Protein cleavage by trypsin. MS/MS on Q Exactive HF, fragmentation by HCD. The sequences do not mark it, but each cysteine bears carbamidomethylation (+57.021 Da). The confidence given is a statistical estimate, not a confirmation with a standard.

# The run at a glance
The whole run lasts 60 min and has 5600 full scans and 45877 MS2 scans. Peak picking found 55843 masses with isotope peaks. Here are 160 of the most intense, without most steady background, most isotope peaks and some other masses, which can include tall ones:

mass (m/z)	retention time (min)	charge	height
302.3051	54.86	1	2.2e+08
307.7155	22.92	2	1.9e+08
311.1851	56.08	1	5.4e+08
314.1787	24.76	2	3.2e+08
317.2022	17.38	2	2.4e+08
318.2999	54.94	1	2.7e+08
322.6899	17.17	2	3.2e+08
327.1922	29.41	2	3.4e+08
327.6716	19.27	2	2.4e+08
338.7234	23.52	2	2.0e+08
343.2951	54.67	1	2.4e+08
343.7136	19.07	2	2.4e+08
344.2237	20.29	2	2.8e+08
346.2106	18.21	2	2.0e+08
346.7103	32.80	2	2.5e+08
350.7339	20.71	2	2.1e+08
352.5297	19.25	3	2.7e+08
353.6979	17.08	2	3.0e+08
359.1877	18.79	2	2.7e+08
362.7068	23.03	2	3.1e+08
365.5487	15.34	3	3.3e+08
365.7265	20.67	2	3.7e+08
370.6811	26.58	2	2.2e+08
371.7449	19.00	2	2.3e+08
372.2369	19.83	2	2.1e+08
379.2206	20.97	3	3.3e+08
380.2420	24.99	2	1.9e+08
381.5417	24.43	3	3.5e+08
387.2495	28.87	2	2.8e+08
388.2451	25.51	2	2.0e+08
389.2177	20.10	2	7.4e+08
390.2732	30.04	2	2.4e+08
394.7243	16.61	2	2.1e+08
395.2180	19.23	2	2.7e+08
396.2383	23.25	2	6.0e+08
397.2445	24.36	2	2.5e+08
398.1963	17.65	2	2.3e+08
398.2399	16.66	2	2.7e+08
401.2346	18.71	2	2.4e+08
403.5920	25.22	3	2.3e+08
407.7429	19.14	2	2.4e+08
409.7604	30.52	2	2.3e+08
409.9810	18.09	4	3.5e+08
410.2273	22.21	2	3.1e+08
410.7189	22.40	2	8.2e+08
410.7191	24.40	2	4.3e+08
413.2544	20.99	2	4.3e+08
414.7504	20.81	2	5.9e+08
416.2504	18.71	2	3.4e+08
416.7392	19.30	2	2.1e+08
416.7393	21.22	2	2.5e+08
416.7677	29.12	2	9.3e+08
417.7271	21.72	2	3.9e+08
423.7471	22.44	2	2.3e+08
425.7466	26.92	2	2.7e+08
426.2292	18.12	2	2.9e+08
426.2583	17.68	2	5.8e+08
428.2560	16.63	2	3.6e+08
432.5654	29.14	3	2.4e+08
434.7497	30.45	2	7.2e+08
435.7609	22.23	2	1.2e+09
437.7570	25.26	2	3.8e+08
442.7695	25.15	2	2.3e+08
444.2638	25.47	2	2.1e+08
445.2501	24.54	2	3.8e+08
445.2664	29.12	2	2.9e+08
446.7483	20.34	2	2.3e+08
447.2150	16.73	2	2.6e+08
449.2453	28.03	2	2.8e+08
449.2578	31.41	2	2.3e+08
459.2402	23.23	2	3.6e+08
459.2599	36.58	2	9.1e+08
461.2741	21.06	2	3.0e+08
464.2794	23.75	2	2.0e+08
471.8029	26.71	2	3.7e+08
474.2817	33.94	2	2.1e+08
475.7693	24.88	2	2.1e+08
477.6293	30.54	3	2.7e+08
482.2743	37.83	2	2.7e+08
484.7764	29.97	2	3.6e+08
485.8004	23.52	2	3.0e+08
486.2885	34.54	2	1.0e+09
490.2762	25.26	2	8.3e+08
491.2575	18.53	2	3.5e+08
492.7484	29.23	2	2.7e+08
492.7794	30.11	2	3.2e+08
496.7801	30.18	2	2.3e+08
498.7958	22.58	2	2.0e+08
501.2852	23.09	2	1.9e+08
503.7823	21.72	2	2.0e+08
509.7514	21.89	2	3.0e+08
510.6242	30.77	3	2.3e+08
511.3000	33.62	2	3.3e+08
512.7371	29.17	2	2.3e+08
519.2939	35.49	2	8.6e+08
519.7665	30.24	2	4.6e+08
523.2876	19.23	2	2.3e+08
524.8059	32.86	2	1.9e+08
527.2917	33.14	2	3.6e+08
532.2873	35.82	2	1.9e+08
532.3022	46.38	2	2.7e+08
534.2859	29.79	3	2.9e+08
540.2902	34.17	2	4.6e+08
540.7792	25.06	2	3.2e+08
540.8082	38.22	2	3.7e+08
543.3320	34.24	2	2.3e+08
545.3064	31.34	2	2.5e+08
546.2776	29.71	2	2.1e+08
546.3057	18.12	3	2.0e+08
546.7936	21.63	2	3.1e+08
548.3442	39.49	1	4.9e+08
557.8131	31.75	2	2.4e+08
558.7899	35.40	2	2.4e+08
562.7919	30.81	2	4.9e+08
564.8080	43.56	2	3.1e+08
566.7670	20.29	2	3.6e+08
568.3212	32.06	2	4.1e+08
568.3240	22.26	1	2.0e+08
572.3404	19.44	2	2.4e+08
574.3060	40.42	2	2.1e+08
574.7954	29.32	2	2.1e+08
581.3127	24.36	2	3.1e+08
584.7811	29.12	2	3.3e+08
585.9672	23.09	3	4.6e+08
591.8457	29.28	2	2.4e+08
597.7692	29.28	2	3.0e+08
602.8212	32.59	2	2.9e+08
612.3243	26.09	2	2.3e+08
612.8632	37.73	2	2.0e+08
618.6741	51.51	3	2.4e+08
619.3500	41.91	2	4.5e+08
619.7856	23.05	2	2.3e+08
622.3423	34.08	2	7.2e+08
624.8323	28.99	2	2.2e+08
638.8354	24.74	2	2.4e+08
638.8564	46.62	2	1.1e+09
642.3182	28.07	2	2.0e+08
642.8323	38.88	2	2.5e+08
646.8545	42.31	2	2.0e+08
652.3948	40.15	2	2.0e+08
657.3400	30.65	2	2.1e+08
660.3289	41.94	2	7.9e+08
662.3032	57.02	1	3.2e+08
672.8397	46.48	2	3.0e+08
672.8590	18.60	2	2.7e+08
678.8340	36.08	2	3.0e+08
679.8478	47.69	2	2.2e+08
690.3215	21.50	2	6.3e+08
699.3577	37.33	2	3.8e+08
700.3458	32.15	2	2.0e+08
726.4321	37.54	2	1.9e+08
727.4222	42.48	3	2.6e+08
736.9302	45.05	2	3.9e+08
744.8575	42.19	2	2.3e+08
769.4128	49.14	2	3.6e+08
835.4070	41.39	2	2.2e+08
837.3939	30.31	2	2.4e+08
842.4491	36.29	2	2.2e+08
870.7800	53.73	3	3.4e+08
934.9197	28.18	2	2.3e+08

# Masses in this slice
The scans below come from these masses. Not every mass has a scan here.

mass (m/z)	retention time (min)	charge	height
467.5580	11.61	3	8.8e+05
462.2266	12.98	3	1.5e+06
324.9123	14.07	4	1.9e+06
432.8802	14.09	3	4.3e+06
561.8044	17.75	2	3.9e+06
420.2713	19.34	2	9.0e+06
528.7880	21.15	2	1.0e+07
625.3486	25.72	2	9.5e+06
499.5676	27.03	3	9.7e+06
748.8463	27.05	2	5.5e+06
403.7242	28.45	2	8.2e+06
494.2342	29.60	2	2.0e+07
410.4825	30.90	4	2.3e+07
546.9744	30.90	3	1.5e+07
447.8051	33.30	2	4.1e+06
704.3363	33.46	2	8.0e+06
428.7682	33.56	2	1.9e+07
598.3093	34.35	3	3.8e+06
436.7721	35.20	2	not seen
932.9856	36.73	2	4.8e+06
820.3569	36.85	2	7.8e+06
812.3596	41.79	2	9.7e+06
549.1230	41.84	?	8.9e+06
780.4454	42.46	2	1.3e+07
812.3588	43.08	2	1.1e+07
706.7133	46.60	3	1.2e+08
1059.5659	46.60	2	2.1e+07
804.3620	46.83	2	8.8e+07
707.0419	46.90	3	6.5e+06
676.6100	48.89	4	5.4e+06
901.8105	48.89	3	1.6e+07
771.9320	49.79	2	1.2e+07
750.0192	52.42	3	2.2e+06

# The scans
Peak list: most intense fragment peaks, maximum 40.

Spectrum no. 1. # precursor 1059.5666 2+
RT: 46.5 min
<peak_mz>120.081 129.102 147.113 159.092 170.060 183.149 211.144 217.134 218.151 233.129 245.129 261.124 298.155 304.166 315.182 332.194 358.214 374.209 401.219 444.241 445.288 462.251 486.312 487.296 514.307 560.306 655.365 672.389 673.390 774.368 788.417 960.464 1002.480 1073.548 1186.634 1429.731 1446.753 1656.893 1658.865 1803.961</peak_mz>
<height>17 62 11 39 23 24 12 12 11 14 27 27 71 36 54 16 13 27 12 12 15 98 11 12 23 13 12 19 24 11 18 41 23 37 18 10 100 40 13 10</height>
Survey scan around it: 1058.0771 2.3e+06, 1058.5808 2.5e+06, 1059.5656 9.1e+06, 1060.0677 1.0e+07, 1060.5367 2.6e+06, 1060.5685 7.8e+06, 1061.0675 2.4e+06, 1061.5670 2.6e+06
ID: WKFPIPYILGDDLDLNAK (prob. 0.99)
Fragment annotation: 1446.753 y13, 462.251 b3, 298.155 b2-NH3, 129.102 y1-H2O, 315.182 b2, 960.464 y9, 1656.893 y15, 159.092 immonium W, 1073.548 y10, 245.129 int FP, 261.124 int PY, 374.209 int IPY, 183.149 int PI-CO, 673.390 y6, 672.389 b5, 788.417 y7, 1186.634 y11, 120.081 immonium F, 332.194 y3, 233.129 int PY-CO, 560.306 y5, 358.214 int FPI, 211.144 int PI, 217.134 int FP-CO, 444.241 b3-H2O, 655.365 b5-NH3, 487.296 int IPYI, 218.151 y2, 147.113 y1, 486.312 int KFPI, 1429.731 y13-NH3, 1803.961 y16

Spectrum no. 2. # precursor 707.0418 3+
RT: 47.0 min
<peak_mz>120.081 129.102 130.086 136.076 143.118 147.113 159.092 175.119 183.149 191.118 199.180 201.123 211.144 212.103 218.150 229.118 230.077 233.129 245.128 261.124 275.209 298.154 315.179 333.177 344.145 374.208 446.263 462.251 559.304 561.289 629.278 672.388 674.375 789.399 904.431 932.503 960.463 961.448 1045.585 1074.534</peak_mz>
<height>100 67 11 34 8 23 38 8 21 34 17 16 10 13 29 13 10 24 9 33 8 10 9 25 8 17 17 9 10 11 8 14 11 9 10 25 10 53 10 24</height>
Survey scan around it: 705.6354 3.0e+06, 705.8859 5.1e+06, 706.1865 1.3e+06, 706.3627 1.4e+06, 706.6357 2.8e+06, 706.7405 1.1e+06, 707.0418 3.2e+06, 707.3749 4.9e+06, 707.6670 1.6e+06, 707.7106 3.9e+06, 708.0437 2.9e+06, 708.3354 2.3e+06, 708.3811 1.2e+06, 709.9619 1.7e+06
Compared with scan 1, this peptide measures about 0.98 Da heavier. The peaks in common include that scan's b2, b3, b5, y1 and y2. Shifted by that mass: that scan's y3 to 333.177, y5 to 561.289, y6 to 674.375, y7 to 789.399, y9 to 961.448.
ID: WKFPIPYILGDDLDLN(deam)AK (prob. 0.99)
Fragment annotation: 120.081 immonium F, 129.102 y1-H2O, 961.448 y9, 159.092 immonium W, 136.076 immonium Y, 261.124 int PY, 218.150 y2, 932.503 b7, 333.177 y3, 233.129 int PY-CO, 1074.534 y10, 147.113 y1, 183.149 int PI-CO, 446.263 y4, 374.208 int IPY, 201.123 y2-NH3, 672.388 b5, 229.118 int DL, 561.289 y5, 130.086 y1-NH3, 674.375 y6, 211.144 int PI, 1045.585 b8, 298.154 b2-NH3, 904.431 y8, 559.304 b4, 789.399 y7, 462.251 b3, 315.179 b2, 245.128 int FP, 344.145 int DDL

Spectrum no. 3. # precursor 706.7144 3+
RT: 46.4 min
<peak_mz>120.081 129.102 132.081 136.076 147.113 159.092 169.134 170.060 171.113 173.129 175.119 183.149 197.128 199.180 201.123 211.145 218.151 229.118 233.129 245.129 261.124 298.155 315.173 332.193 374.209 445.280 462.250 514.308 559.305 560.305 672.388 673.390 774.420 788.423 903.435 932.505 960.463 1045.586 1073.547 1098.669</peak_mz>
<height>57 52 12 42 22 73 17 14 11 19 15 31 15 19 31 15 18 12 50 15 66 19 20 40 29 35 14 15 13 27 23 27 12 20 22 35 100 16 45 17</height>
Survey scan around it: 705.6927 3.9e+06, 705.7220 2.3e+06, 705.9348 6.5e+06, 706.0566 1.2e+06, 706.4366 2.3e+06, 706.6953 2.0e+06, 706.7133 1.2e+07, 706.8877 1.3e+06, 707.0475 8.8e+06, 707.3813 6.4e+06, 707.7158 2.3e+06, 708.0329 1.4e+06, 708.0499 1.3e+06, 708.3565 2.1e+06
Same neutral mass as scan 1, at another charge and at about the same time. Shared peaks include scan 1's y1, y2, y3, y5, y6, y7, y9 and y10.
ID: WKFPIPYILGDDLDLNAK (prob. 0.99)
Fragment annotation: 960.463 y9, 159.092 immonium W, 261.124 int PY, 120.081 immonium F, 129.102 y1-H2O, 233.129 int PY-CO, 1073.547 y10, 136.076 immonium Y, 332.193 y3, 445.280 y4, 932.505 b7, 201.123 y2-NH3, 183.149 int PI-CO, 374.209 int IPY, 560.305 y5, 673.390 y6, 672.388 b5, 147.113 y1, 903.435 y8, 788.423 y7, 298.155 b2-NH3, 218.151 y2, 1045.586 b8, 211.145 int PI, 245.129 int FP, 462.250 b3, 559.305 b4, 229.118 int DL, 171.113 int LG

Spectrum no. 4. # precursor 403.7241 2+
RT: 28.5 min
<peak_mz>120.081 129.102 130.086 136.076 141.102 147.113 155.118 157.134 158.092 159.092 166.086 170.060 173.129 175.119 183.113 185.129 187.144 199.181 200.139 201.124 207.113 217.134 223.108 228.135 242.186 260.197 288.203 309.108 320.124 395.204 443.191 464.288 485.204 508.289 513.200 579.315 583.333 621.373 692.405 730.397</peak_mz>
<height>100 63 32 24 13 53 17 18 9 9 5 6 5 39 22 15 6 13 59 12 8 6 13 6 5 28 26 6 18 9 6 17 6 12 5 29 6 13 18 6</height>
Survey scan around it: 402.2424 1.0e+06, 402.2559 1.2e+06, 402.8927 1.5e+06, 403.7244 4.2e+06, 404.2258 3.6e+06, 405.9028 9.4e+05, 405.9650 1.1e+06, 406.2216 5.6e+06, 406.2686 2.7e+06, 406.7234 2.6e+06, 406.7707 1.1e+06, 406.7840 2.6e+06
ID: NLDGFLK (prob. 0.85)
Fragment annotation: 120.081 immonium F, 129.102 y1-H2O, 200.139 a2, 147.113 y1, 130.086 y1-NH3, 579.315 y5, 260.197 y2, 320.124 int DGF, 692.405 y6, 464.288 y4, 228.135 b2, 242.186 y2-H2O

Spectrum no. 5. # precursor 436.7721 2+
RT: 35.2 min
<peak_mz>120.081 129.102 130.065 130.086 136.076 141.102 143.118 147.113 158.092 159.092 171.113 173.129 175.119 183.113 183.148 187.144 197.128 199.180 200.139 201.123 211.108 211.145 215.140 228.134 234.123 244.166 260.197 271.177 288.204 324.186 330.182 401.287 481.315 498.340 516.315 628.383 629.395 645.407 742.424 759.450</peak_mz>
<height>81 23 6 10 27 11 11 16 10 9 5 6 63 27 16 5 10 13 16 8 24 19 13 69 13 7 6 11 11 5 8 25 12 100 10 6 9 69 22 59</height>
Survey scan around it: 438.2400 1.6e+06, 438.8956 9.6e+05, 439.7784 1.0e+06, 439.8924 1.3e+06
ID: INFPLIR (prob. 0.90) / INFPILR (prob. 0.05)
The I/L forms fit the peaks equally well.
Fragment annotation under the best match: 498.340 y4, 120.081 immonium F, 228.134 b2, 645.407 y5, 175.119 y1, 759.450 y6, 401.287 y3, 211.108 b2-NH3, 742.424 y6-NH3, 211.145 int PL, 183.148 int PL-CO, 200.139 a2, 481.315 y4-NH3, 288.204 y2, 271.177 y2-NH3, 158.092 y1-NH3, 628.383 y5-NH3

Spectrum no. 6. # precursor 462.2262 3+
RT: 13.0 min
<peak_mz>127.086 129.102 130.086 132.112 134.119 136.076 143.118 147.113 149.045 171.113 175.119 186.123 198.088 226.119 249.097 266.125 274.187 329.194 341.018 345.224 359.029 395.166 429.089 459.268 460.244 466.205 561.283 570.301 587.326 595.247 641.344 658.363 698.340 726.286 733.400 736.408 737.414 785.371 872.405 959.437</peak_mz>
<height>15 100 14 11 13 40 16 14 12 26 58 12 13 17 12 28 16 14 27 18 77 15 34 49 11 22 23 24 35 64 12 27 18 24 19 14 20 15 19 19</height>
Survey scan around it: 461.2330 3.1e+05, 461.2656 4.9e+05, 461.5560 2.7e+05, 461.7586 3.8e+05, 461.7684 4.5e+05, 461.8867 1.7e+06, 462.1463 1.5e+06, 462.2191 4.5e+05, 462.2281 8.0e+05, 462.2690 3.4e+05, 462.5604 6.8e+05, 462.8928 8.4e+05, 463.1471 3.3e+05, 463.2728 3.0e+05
ID: IGTGPSSSHTMGPR (prob. 0.99)
Fragment annotation: 175.119 y1, 171.113 b2, 561.283 y5, 872.405 y8, 959.437 y9, 698.340 y6, 143.118 a2, 785.371 y7, 329.194 y3
Likely co-fragmented peptide: HQEAEMAQNAVR (3+), giving 266.125 b2, 274.187 y2, 345.224 y3, 395.166 b3, 459.268 y4, 466.205 b4, 587.326 y5, 595.247 b5, 658.363 y6, 726.286 b6

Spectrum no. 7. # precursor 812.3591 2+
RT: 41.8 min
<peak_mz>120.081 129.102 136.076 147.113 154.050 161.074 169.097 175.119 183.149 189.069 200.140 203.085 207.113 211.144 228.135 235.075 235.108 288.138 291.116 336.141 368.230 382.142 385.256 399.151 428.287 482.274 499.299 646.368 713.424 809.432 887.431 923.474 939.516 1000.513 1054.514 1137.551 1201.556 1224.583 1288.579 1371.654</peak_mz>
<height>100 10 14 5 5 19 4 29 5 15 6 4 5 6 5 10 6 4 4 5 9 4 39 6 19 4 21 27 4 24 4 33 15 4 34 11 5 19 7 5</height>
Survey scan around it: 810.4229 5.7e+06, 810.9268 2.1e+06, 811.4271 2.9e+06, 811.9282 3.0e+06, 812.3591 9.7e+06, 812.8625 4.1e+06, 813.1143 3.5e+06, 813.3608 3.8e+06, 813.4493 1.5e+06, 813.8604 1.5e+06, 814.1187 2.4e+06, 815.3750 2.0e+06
ID: GMFSM(ox)MNYFNPLR (prob. 0.98)
Fragment annotation: 120.081 immonium F, 385.256 y3, 1054.514 y8, 923.474 y7, 175.119 y1, 646.368 y5, 809.432 y6, 499.299 y4, 161.074 a2, 1224.583 y10-CH4SO, 189.069 b2, 136.076 immonium Y, 1137.551 y9-CH4SO, 235.075 int SM(ox), 368.230 y3-NH3, 1288.579 y10, 235.108 int FS, 211.144 int PL, 183.149 int PL-CO, 336.141 b3, 1371.654 y11-CH4SO, 207.113 int FS-CO, 1201.556 y9, 482.274 y4-NH3, 382.142 int FSM(ox)

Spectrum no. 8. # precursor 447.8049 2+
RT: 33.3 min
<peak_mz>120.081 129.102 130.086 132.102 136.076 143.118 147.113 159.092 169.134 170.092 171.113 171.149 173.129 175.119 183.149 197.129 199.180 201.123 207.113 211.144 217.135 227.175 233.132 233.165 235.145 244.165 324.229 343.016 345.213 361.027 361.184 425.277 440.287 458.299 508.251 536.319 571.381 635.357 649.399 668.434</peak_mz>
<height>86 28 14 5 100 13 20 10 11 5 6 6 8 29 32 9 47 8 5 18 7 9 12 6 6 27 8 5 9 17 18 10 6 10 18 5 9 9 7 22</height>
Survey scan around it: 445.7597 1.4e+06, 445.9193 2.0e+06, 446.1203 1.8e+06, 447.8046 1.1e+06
ID: LLPIITPK (prob. 0.99)
Fragment annotation: 199.180 a2, 129.102 y1-H2O, 244.165 y2, 668.434 y6, 147.113 y1, 130.086 y1-NH3, 458.299 y4, 425.277 int PIIT, 227.175 b2, 345.213 y3, 571.381 y5, 324.229 b3, 440.287 y4-H2O

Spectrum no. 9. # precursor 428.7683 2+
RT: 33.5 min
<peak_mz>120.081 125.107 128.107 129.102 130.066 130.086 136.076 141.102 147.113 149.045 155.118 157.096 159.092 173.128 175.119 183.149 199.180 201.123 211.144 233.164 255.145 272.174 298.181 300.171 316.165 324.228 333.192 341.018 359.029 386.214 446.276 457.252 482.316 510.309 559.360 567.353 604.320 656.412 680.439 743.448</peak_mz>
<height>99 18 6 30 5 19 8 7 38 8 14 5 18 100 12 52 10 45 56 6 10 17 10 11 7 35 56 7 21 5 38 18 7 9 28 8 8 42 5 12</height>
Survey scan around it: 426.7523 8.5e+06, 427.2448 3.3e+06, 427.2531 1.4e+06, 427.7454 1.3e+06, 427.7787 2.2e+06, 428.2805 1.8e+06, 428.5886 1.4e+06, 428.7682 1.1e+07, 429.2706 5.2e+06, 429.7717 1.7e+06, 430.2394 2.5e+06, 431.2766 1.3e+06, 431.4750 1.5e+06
ID: LSPLLWK (prob. 0.99)
Fragment annotation: 173.128 a2, 211.144 int PL, 333.192 y2, 183.149 int PL-CO, 201.123 b2, 656.412 y5, 147.113 y1, 446.276 y3, 324.228 int PLL, 129.102 y1-H2O, 559.360 y4, 130.086 y1-NH3, 159.092 immonium W, 272.174 int LW-CO, 743.448 y6, 300.171 int LW, 510.309 int PLLW, 316.165 y2-NH3

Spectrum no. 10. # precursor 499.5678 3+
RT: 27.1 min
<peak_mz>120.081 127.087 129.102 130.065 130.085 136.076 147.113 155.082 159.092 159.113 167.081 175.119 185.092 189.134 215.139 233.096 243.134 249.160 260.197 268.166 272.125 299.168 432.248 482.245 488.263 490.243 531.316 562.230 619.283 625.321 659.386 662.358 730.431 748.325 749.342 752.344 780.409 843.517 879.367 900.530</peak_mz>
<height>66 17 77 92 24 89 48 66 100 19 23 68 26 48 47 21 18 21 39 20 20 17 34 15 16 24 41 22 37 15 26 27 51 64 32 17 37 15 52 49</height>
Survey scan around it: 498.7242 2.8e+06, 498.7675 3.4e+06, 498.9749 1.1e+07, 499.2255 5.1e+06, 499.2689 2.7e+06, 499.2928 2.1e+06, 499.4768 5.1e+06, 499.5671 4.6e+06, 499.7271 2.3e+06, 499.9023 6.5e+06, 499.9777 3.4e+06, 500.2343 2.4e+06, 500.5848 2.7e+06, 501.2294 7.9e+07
ID: KESGCWSMVGDLK (prob. 0.99)
Fragment annotation: 159.092 immonium W, 129.102 y1-H2O, 147.113 y1, 531.316 y5, 260.197 y2, 432.248 y4, 662.358 y6, 130.085 y1-NH3, 562.230 b5, 272.125 int VGD

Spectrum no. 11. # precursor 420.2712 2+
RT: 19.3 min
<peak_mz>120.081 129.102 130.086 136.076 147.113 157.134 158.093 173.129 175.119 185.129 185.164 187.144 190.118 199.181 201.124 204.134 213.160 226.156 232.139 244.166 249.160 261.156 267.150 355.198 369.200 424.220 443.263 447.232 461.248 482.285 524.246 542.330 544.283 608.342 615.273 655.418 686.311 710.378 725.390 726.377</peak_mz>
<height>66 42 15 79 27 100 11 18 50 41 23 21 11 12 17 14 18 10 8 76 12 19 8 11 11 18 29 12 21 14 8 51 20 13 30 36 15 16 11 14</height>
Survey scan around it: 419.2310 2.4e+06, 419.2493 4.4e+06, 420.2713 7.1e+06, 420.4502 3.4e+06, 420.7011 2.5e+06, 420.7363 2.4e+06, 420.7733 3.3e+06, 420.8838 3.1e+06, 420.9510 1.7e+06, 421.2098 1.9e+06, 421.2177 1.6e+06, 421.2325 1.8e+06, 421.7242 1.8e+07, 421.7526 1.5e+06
ID: ALIVAQPK (prob. 0.99)
Fragment annotation: 157.134 a2, 244.166 y2, 542.330 y5, 129.102 y1-H2O, 185.129 b2, 655.418 y6, 443.263 y4, 147.113 y1, 130.086 y1-NH3, 355.198 y3-NH3, 226.156 y2-H2O

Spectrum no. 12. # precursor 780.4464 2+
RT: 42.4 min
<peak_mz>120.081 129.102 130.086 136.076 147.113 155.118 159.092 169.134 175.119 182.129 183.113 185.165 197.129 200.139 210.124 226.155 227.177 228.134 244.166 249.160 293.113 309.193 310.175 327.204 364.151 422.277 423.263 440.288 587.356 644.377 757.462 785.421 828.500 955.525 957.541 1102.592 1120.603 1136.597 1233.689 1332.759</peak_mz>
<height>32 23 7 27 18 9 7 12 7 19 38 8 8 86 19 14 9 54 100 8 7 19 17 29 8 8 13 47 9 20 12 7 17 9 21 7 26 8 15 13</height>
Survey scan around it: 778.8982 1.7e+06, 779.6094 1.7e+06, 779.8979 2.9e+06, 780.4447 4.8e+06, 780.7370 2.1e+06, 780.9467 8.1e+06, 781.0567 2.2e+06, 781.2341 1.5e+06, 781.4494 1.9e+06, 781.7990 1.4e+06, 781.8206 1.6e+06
ID: QVVLYEALGFPVPK (prob. 0.99)
Fragment annotation: 244.166 y2, 200.139 a2, 228.134 b2, 440.288 b4, 120.081 immonium F, 327.204 b3, 136.076 immonium Y, 1120.603 b10, 129.102 y1-H2O, 957.541 y9, 644.377 y6, 309.193 b3-H2O, 210.124 b2-H2O, 147.113 y1, 828.500 y8, 310.175 b3-NH3, 1233.689 y11, 226.155 y2-H2O, 1332.759 y12, 423.263 b4-NH3, 169.134 int PV-CO, 757.462 y7, 587.356 y5, 955.525 b9-H2O, 197.129 int PV, 364.151 int YEA, 422.277 b4-H2O, 293.113 int YE, 130.086 y1-NH3, 785.421 b7-H2O, 1102.592 b10-H2O

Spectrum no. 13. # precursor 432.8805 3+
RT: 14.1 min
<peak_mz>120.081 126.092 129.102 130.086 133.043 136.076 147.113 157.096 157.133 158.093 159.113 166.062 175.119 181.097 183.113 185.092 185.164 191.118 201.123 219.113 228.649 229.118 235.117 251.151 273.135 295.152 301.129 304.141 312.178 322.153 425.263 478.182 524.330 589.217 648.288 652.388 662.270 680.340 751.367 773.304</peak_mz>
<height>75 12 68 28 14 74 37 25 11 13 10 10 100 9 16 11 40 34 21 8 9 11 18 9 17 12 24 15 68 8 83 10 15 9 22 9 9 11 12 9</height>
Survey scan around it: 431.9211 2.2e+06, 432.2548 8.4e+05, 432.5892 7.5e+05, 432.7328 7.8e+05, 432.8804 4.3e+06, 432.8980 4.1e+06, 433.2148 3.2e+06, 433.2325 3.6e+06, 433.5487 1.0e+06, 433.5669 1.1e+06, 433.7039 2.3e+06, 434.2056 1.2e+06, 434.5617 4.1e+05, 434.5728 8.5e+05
ID: SPHYCQVIHR (prob. 0.99)
Fragment annotation: 175.119 y1, 425.263 y3, 136.076 immonium Y, 312.178 y2, 157.096 a2, 301.129 int HY, 235.117 int PH, 273.135 int HY-CO, 304.141 b3-H2O, 524.330 y4, 133.043 immonium C(cam), 158.093 y1-NH3, 295.152 y2-NH3, 185.092 b2, 652.388 y5, 251.151 int IH, 773.304 b6, 589.217 int HYCQ, 322.153 b3

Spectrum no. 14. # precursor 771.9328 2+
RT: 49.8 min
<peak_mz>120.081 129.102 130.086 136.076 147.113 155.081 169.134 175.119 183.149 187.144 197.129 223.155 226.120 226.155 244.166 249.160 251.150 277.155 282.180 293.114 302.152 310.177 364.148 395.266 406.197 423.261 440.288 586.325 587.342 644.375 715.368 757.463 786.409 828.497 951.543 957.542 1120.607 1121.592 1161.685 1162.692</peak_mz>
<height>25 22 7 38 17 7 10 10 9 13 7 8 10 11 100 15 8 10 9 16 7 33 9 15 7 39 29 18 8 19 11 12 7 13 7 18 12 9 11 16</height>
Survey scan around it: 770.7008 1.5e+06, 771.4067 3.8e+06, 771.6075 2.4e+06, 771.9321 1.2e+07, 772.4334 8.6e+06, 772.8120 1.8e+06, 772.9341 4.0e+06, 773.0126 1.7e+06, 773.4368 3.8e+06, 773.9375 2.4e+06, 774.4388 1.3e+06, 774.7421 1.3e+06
Against scan 12, the neutral mass is about 17.03 Da lighter. Shared peaks include that scan's y1, y2, y6, y7, y8 and y9. Shifted by that mass: that scan's b3 to 310.177, b4 to 423.261.
ID: (pyro)-QVVLYEALGFPVPK (prob. 0.99)
Fragment annotation: 244.166 y2, 423.261 b4, 136.076 immonium Y, 310.177 b3, 440.288 y4, 120.081 immonium F, 129.102 y1-H2O, 644.375 y6, 586.325 b5, 957.542 y9, 147.113 y1, 293.114 int YE, 395.266 a4, 249.160 int LY-CO, 828.497 y8, 1120.607 y10, 757.463 y7, 226.155 y2-H2O, 715.368 b6, 169.134 int PV-CO, 277.155 int LY, 364.148 int YEA, 282.180 a3, 197.129 int PV, 302.152 int GFP, 130.086 y1-NH3, 786.409 b7, 406.197 int LYE

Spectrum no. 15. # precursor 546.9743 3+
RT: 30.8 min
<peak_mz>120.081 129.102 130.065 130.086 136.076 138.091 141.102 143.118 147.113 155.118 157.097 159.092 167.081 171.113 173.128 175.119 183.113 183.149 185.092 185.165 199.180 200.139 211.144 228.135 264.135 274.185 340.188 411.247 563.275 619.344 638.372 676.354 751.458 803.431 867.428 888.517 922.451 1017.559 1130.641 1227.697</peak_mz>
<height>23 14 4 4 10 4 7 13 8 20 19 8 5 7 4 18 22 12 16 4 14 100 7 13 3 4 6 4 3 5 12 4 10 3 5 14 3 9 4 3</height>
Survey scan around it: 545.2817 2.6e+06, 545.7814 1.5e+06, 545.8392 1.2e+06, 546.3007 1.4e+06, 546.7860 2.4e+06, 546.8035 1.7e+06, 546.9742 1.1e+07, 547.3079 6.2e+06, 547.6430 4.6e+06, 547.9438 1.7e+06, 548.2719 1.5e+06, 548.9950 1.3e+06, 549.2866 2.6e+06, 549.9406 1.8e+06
ID: NLPSPLEHINLHVR (prob. 0.99)
Fragment annotation: 200.139 a2, 157.097 int PS-CO, 175.119 y1, 185.092 int PS, 888.517 y7, 228.135 b2, 638.372 y5, 183.149 int LP-CO, 751.458 y6, 1017.559 y8, 211.144 int LP, 340.188 int PLE, 167.081 int PS-H2O, 411.247 y3, 274.185 y2, 1130.641 y9, 1227.697 y10

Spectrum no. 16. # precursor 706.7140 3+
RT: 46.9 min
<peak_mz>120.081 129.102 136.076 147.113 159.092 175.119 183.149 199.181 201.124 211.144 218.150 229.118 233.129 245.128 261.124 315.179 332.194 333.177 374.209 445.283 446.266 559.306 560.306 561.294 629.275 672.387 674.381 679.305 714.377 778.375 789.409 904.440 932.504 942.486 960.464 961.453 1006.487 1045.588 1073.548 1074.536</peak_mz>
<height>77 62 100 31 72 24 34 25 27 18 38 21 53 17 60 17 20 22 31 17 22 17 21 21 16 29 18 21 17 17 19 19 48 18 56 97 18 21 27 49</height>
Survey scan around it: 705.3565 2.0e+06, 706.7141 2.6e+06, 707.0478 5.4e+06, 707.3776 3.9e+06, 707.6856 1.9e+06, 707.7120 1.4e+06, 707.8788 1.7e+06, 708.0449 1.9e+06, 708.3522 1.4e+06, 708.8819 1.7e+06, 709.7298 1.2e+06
Same precursor as scan 3 and at about the same time. The peaks in common include that scan's b7, b8, y1, y2, y3, y5, y9 and y10.
ID: WKFPIPYILGDDLDLNAK (prob. 0.99)
Fragment annotation: 136.076 immonium Y, 120.081 immonium F, 159.092 immonium W, 129.102 y1-H2O, 261.124 int PY, 960.464 y9, 233.129 int PY-CO, 932.504 b7, 218.150 y2, 183.149 int PI-CO, 374.209 int IPY, 147.113 y1, 672.387 b5, 201.124 y2-NH3, 1073.548 y10, 229.118 int DL, 1045.588 b8, 560.306 y5, 332.194 y3, 942.486 b16-NH3++, 211.144 int PI, 245.128 int FP, 714.377 b12-H2O++, 559.306 b4, 315.179 b2

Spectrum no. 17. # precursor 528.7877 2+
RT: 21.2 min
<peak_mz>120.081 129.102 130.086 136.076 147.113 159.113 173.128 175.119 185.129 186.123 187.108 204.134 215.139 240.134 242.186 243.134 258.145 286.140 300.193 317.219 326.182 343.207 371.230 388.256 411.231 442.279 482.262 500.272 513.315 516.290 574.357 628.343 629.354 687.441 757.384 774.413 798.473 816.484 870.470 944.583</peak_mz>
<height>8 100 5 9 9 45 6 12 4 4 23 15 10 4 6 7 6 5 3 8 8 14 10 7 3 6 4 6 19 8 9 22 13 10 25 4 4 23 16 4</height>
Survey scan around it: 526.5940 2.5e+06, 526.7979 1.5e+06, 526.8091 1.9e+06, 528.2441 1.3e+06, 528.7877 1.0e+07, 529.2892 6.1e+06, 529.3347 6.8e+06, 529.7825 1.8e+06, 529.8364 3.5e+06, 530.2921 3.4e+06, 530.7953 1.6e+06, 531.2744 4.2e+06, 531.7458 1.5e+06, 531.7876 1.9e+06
ID: SVIEDAVPAR (prob. 0.99)
Fragment annotation: 159.113 a2, 757.384 y7, 187.108 b2, 628.343 y6, 513.315 y5, 870.470 y8, 343.207 y3, 175.119 y1, 326.182 y3-NH3, 442.279 y4, 286.140 int DAV, 300.193 b3

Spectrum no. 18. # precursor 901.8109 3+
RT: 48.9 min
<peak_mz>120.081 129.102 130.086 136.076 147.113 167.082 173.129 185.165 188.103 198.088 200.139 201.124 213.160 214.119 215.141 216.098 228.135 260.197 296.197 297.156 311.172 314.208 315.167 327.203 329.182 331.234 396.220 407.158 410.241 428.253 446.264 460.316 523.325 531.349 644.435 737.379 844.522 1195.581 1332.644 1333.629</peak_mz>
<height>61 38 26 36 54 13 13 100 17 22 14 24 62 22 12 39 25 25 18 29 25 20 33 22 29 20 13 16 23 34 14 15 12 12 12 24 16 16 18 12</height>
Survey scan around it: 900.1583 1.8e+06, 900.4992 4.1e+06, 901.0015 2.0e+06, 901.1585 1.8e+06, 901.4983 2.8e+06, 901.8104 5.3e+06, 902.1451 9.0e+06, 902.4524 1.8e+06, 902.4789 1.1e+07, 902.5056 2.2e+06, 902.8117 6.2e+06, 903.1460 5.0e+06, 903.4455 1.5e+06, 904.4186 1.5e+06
ID: VLNTLISLLEQFHCNAIYQDAIK (prob. 0.90)
Fragment annotation: 185.165 a2, 213.160 b2, 120.081 immonium F, 147.113 y1, 216.098 int NT, 129.102 y1-H2O, 136.076 immonium Y, 428.253 b4, 329.182 int LNT, 130.086 y1-NH3, 228.135 int LN, 311.172 int LNT-H2O, 260.197 y2, 737.379 y6, 201.124 int IS, 410.241 b4-H2O, 198.088 int NT-H2O, 327.203 b3, 314.208 y3-NH3, 331.234 y3, 1332.644 y11, 188.103 int NT-CO, 1195.581 y10, 407.158 int YQD, 200.139 int LN-CO, 446.264 y4, 173.129 int IS-CO, 523.325 b5-H2O, 215.141 int TL

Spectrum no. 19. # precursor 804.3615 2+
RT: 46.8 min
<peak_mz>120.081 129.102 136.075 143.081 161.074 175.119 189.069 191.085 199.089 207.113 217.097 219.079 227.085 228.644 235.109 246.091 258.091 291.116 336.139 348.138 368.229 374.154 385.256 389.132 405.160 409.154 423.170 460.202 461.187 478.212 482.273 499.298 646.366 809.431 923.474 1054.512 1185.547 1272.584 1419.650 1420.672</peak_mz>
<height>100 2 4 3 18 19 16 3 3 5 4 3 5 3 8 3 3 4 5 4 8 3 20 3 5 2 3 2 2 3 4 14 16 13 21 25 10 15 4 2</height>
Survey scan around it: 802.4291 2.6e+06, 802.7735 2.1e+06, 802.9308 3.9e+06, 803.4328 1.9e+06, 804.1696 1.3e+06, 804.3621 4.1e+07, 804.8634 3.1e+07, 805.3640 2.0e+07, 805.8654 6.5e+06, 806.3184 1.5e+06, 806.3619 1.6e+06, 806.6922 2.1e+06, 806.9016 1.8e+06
Relative to scan 7, the neutral mass is about 16.00 Da lighter. Recurring here: scan 7's b3, y1, y3, y4, y5, y6, y7 and y8. Moved by the same mass: that scan's y9 to 1185.547, y10 to 1272.584.
ID: GMFSMMNYFNPLR (prob. 0.99)
Fragment annotation: 120.081 immonium F, 1054.512 y8, 923.474 y7, 385.256 y3, 175.119 y1, 161.074 a2, 189.069 b2, 646.366 y5, 1272.584 y10, 499.298 y4, 809.431 y6, 1185.547 y9, 235.109 int FS, 368.229 y3-NH3, 207.113 int FS-CO, 336.139 b3, 405.160 b4-H2O, 136.075 immonium Y, 217.097 int FS-H2O, 1419.650 y11, 482.273 y4-NH3, 423.170 b4, 191.085 int SM-CO, 219.079 int SM, 246.091 int MN, 409.154 int MNY

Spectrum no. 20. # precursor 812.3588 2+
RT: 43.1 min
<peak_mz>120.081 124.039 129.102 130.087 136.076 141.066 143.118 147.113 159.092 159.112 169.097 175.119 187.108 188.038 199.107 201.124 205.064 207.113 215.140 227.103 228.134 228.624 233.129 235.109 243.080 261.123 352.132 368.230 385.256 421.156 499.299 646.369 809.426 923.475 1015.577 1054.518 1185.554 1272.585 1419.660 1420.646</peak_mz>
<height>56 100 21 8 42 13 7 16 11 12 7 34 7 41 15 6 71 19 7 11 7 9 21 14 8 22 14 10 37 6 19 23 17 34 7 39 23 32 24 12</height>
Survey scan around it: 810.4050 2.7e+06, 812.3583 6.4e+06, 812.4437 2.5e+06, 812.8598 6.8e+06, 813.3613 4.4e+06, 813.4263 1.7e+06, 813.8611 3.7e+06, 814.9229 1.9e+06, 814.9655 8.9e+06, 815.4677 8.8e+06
Same precursor as scan 7. A modification may sit on another residue here, which would move the fragments between the two sites. Recurring here: scan 7's y1, y3, y4, y5, y6, y7 and y8.
ID: GM(ox)FSMMNYFNPLR (prob. 0.99)
Fragment annotation: 205.064 b2, 120.081 immonium F, 136.076 immonium Y, 1054.518 y8, 385.256 y3, 175.119 y1, 923.475 y7, 1272.585 y10, 1419.660 y11, 646.369 y5, 1185.554 y9, 499.299 y4, 207.113 int FS-CO, 809.426 y6, 235.109 int FS, 352.132 b3, 141.066 b2-CH4SO, 368.230 y3-NH3, 421.156 b4-H2O

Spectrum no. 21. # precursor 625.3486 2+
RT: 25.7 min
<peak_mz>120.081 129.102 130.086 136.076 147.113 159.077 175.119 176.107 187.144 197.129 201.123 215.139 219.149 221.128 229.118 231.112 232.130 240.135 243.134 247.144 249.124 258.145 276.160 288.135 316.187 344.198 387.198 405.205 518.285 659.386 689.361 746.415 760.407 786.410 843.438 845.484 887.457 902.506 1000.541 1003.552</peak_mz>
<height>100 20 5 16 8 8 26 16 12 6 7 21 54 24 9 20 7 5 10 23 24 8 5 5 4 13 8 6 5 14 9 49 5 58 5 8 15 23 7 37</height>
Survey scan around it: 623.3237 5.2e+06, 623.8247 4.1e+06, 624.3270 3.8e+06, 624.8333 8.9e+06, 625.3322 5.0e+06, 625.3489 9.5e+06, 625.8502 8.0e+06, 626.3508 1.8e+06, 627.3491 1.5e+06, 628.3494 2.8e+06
ID: VFTGVSGTNVIR (prob. 0.99)
Fragment annotation: 120.081 immonium F, 219.149 a2, 746.415 y7, 1003.552 y10, 175.119 y1, 249.124 int FT, 221.128 int FT-CO, 902.506 y9, 247.144 b2, 231.112 int FT-H2O, 659.386 y6, 258.145 int TGV, 159.077 int TG, 845.484 y8, 240.135 int TGV-H2O

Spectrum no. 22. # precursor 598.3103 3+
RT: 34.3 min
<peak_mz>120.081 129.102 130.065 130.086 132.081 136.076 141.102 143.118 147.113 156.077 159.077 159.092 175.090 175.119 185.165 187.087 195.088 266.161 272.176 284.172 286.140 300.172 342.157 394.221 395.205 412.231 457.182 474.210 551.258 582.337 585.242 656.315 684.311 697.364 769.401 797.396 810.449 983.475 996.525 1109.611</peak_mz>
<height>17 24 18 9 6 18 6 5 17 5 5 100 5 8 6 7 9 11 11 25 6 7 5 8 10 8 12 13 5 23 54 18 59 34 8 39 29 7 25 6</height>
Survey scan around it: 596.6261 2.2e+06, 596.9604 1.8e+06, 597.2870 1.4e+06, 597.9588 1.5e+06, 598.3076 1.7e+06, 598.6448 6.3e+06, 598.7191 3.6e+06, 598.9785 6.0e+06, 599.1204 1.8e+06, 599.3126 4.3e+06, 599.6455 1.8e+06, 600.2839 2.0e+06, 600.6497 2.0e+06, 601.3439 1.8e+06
ID: HGFDQVLWLDGIQHK (prob. 0.99)
Fragment annotation: 159.092 immonium W, 684.311 b6, 585.242 b5, 797.396 b7, 697.364 y6, 810.449 y7, 284.172 y2, 996.525 y8, 129.102 y1-H2O, 582.337 y5, 656.315 a6, 120.081 immonium F, 147.113 y1, 457.182 b4, 266.161 y2-H2O, 272.176 int LW-CO, 395.205 y3-NH3, 195.088 b2, 130.086 y1-NH3, 412.231 y3, 769.401 a7, 394.221 y3-H2O, 300.172 int LW, 983.475 b8, 1109.611 y9, 286.140 int LDG, 342.157 b3

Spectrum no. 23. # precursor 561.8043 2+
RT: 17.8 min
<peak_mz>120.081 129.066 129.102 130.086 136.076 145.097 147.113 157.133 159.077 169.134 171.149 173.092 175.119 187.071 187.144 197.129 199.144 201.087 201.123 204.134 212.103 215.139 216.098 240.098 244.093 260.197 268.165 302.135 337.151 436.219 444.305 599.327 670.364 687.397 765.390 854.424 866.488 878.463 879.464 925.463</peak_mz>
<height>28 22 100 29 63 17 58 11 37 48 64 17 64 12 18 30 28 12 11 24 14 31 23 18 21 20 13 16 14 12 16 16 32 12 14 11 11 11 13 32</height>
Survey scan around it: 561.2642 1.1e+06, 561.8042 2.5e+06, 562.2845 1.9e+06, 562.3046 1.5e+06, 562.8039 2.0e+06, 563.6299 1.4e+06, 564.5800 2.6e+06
ID: no reliable match

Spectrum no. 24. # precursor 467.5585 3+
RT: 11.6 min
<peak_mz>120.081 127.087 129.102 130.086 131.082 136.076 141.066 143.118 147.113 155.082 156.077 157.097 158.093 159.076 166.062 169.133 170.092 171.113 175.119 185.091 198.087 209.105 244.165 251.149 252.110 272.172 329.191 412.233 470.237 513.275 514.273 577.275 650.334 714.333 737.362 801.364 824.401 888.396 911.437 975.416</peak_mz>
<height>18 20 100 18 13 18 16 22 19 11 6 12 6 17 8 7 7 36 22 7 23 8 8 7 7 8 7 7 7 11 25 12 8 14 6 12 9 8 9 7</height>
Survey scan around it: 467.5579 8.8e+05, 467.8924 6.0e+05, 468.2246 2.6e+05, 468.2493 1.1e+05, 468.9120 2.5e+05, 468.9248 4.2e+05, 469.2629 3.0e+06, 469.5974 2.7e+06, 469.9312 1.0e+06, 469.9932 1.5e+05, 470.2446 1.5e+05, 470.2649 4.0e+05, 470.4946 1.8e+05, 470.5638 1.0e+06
Compared with scan 6, the neutral mass is about 16.00 Da heavier. Recurring here: scan 6's b2, y1 and y3. Shifted by that mass: that scan's y5 to 577.275, y6 to 714.333, y7 to 801.364, y8 to 888.396, y9 to 975.416.
ID: IGTGPSSSHTM(ox)GPR (prob. 0.99)
Fragment annotation: 171.113 b2, 175.119 y1, 143.118 a2, 714.333 y6, 577.275 y5, 801.364 y7, 513.275 b6, 911.437 y9-CH4SO, 824.401 b9, 272.172 y2, 888.396 y8, 244.165 a3, 650.334 y6-CH4SO, 329.191 y3, 975.416 y9, 158.093 y1-NH3

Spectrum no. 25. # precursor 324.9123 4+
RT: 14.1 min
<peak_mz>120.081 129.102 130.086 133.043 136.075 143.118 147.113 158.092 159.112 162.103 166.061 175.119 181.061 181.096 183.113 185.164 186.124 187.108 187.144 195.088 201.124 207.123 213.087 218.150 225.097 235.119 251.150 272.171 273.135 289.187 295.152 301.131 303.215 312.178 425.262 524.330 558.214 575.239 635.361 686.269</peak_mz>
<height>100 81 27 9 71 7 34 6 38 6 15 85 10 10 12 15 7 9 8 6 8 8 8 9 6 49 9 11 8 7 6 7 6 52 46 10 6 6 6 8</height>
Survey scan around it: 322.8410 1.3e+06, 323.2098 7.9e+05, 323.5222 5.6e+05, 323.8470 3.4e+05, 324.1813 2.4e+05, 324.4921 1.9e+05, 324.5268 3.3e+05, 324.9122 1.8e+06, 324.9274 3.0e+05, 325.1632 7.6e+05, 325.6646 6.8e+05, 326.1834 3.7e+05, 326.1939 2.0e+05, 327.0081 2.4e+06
The same neutral mass as scan 13, in a different charge state and at about the same time. Recurring here: that scan's y1, y2, y3 and y4.
ID: SPHYCQVIHR (prob. 0.90)
Fragment annotation: 175.119 y1, 136.075 immonium Y, 312.178 y2, 425.262 y3, 524.330 y4, 133.043 immonium C(cam), 686.269 int PHYCQ, 158.092 y1-NH3, 635.361 y5-NH3, 295.152 y2-NH3, 558.214 int PHYC

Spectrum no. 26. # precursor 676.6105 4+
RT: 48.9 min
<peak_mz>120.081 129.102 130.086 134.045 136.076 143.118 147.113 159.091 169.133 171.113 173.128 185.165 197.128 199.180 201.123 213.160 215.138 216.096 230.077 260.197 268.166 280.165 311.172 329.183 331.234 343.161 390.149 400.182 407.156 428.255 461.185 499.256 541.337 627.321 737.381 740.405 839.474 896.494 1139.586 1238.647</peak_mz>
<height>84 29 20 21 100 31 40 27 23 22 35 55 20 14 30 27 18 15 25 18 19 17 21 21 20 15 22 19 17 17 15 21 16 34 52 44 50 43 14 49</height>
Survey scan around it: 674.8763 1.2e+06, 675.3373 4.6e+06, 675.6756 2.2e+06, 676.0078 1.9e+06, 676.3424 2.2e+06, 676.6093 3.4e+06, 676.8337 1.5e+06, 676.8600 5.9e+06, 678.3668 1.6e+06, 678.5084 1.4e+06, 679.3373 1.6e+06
The same neutral mass as scan 18, in a different charge state and at about the same time. Recurring here: that scan's b2, b4, y1, y2, y3 and y6.
ID: VLNTLISLLEQFHCNAIYQDAIK (prob. 0.90)
Fragment annotation: 136.076 immonium Y, 120.081 immonium F, 185.165 a2, 737.381 y6, 147.113 y1, 129.102 y1-H2O, 213.160 b2, 329.183 int LNT, 311.172 int LNT-H2O, 331.234 y3, 130.086 y1-NH3, 260.197 y2, 428.255 b4, 407.156 int YQD, 541.337 b5

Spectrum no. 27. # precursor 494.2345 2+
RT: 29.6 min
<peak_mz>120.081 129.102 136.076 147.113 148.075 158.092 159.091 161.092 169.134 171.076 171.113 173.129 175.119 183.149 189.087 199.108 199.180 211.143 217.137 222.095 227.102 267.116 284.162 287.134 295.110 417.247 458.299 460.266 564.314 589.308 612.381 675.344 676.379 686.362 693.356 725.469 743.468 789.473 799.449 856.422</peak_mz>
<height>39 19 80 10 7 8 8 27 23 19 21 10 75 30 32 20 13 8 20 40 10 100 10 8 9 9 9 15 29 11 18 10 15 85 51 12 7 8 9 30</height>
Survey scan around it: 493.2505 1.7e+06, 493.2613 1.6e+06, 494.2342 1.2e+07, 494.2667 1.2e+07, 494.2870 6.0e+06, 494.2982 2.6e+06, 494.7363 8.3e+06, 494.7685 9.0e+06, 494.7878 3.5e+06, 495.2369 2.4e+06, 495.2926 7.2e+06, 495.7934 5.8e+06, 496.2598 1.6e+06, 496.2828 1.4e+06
ID: MYEIFER (prob. 0.98)
Fragment annotation: 267.116 a2, 136.076 immonium Y, 175.119 y1, 693.356 y5, 120.081 immonium F, 856.422 y6, 564.314 y4, 675.344 y5-H2O, 295.110 b2, 158.092 y1-NH3, 287.134 y2-NH3

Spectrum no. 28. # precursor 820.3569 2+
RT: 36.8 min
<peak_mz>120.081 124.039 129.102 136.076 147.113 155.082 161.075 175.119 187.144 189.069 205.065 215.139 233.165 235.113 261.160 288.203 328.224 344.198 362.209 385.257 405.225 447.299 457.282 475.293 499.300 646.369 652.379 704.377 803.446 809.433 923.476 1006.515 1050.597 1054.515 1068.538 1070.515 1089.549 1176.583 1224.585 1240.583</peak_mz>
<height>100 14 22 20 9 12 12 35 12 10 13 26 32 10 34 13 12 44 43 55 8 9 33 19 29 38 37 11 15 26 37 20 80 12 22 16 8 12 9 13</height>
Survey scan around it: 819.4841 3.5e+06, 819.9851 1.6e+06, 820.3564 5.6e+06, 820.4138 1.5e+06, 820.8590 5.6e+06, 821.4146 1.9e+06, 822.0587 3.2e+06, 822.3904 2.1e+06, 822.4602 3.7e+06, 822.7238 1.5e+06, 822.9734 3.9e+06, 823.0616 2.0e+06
Relative to scan 7, the neutral mass is about 16.00 Da heavier. The peaks in common include scan 7's b2, y1, y3, y4, y5, y6 and y7. Moved by the same mass: that scan's y8 to 1070.515.
ID: GMFSM(ox)M(ox)NYFNPLR (prob. 0.75) / GM(ox)FSMM(ox)NYFNPLR (prob. 0.15) / GM(ox)FSM(ox)MNYFNPLR (prob. 0.10)
Positional isomers that this scan does not fully resolve.
Fragment annotation under the best match: 120.081 immonium F, 385.257 y3, 646.369 y5, 923.476 y7, 175.119 y1, 499.300 y4, 809.433 y6, 1006.515 y8-CH4SO, 136.076 immonium Y, 1070.515 y8, 288.203 y2, 1240.583 y10-CH4SO, 161.075 a2, 189.069 b2
Likely co-fragmented peptide: FITLIPTSLPHAVTK (2+), giving 147.113 y1, 261.160 b2, 362.209 b3, 475.293 b4, 652.379 y6, 1050.597 y10

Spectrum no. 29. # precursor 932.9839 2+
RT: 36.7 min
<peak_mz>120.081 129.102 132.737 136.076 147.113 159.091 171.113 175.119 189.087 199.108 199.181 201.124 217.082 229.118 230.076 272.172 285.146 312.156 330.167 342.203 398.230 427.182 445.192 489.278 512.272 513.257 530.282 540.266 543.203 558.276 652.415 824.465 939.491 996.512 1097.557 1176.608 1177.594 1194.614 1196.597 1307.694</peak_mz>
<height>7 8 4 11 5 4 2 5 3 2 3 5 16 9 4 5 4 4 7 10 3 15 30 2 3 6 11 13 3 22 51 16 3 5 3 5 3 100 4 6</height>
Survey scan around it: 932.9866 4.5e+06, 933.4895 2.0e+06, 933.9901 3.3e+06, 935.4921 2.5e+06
ID: NDLNTMSTVTSPIGVWK isolated at M+2 (prob. 0.30) / DLTVENFESHKVVYGK (prob. 0.15)
More than one sequence is compatible with the scan.
Fragment annotation under the best match: 129.102 y1-H2O, 147.113 y1, 159.091 immonium W, 230.076 b2, 489.278 y4

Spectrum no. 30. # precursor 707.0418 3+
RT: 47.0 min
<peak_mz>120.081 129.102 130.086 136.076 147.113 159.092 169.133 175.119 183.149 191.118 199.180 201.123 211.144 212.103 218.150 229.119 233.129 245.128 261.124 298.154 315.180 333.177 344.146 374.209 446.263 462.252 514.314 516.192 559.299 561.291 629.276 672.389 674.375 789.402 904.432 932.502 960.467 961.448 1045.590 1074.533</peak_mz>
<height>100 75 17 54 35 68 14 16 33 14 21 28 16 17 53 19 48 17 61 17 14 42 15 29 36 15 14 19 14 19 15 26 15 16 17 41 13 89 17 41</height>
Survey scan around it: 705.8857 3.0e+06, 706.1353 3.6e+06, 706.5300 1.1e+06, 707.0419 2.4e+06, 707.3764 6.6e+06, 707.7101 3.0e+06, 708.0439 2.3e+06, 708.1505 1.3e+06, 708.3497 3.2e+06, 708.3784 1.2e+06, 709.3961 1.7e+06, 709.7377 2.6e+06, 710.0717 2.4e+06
Same precursor as scan 2 and at about the same time. The peaks in common include that scan's y3, y4, y5, y6, y7, y8, y9 and y10.
ID: WKFPIPYILGDDLDLN(deam)AK (prob. 0.99)
Fragment annotation: 120.081 immonium F, 961.448 y9, 129.102 y1-H2O, 159.092 immonium W, 261.124 int PY, 136.076 immonium Y, 218.150 y2, 233.129 int PY-CO, 333.177 y3, 932.502 b7, 1074.533 y10, 446.263 y4, 147.113 y1, 183.149 int PI-CO, 374.209 int IPY, 201.123 y2-NH3, 672.389 b5, 561.291 y5, 229.119 int DL, 130.086 y1-NH3, 245.128 int FP, 1045.590 b8, 904.432 y8, 298.154 b2-NH3, 789.402 y7, 211.144 int PI, 344.146 int DDL, 674.375 y6, 462.252 b3, 559.299 b4, 315.180 b2

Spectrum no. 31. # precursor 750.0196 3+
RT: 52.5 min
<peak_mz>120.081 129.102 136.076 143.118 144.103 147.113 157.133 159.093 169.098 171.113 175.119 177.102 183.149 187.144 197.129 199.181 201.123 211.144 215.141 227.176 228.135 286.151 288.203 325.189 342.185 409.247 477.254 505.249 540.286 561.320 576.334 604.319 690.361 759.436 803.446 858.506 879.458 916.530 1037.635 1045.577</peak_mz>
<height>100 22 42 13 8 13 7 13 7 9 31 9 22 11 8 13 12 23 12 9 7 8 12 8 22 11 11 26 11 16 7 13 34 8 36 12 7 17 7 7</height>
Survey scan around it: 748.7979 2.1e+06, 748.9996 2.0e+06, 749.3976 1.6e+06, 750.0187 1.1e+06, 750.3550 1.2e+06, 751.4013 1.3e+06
ID: FGFNAMEMTSSEIIECLLR (prob. 0.90)
Fragment annotation: 120.081 immonium F, 803.446 y6, 690.361 y5, 175.119 y1, 916.530 y7, 561.320 y4, 288.203 y2, 177.102 a2, 1045.577 y8

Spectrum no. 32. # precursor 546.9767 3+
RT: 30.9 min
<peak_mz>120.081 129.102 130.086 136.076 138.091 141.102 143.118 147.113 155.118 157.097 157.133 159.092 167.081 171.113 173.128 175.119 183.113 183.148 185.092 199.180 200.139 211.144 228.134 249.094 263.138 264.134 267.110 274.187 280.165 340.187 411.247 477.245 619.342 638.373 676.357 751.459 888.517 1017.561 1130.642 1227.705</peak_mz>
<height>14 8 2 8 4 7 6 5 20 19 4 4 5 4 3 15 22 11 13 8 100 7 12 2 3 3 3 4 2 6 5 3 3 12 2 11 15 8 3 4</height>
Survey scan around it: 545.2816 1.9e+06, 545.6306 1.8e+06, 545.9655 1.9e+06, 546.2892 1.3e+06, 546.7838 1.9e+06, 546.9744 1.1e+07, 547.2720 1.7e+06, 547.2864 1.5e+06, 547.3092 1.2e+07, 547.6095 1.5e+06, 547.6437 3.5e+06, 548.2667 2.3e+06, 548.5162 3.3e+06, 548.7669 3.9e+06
The same precursor as scan 15 and at about the same time. Recurring here: that scan's y2, y3, y5, y6, y7, y8, y9 and y10.
ID: NLPSPLEHINLHVR (prob. 0.99)
Fragment annotation: 200.139 a2, 157.097 int PS-CO, 888.517 y7, 175.119 y1, 185.092 int PS, 638.373 y5, 228.134 b2, 751.459 y6, 183.148 int LP-CO, 1017.561 y8, 211.144 int LP, 340.187 int PLE, 167.081 int PS-H2O, 411.247 y3, 274.187 y2, 1227.705 y10, 1130.642 y9, 267.110 int EH, 477.245 int PLEH

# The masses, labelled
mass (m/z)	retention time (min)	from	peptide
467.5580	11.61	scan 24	IGTGPSSSHTM(ox)GPR
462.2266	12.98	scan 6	IGTGPSSSHTMGPR
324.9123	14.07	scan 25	SPHYCQVIHR
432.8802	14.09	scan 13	SPHYCQVIHR
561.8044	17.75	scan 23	unlabelled
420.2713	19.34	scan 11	ALIVAQPK
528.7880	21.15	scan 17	SVIEDAVPAR
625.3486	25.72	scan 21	VFTGVSGTNVIR
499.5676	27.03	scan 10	KESGCWSMVGDLK
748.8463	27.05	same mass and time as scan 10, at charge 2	KESGCWSMVGDLK
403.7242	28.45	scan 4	NLDGFLK
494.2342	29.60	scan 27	MYEIFER
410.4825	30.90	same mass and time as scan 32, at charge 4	NLPSPLEHINLHVR
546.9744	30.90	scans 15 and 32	NLPSPLEHINLHVR
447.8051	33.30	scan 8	LLPIITPK
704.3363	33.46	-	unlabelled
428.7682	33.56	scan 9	LSPLLWK
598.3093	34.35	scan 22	HGFDQVLWLDGIQHK
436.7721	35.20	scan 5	INFPLIR
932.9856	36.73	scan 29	NDLNTMSTVTSPIGVWK isolated at M+2 (only a guess)
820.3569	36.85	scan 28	GMFSM(ox)M(ox)NYFNPLR (site uncertain)
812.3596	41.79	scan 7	GMFSM(ox)MNYFNPLR
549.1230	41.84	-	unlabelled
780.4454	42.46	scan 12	QVVLYEALGFPVPK
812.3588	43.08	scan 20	GM(ox)FSMMNYFNPLR
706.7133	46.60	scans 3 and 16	WKFPIPYILGDDLDLNAK
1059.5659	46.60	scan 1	WKFPIPYILGDDLDLNAK
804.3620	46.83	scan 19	GMFSMMNYFNPLR
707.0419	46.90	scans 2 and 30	WKFPIPYILGDDLDLN(deam)AK
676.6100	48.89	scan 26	VLNTLISLLEQFHCNAIYQDAIK
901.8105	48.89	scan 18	VLNTLISLLEQFHCNAIYQDAIK
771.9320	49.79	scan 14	(pyro)-QVVLYEALGFPVPK
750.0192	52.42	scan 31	FGFNAMEMTSSEIIECLLR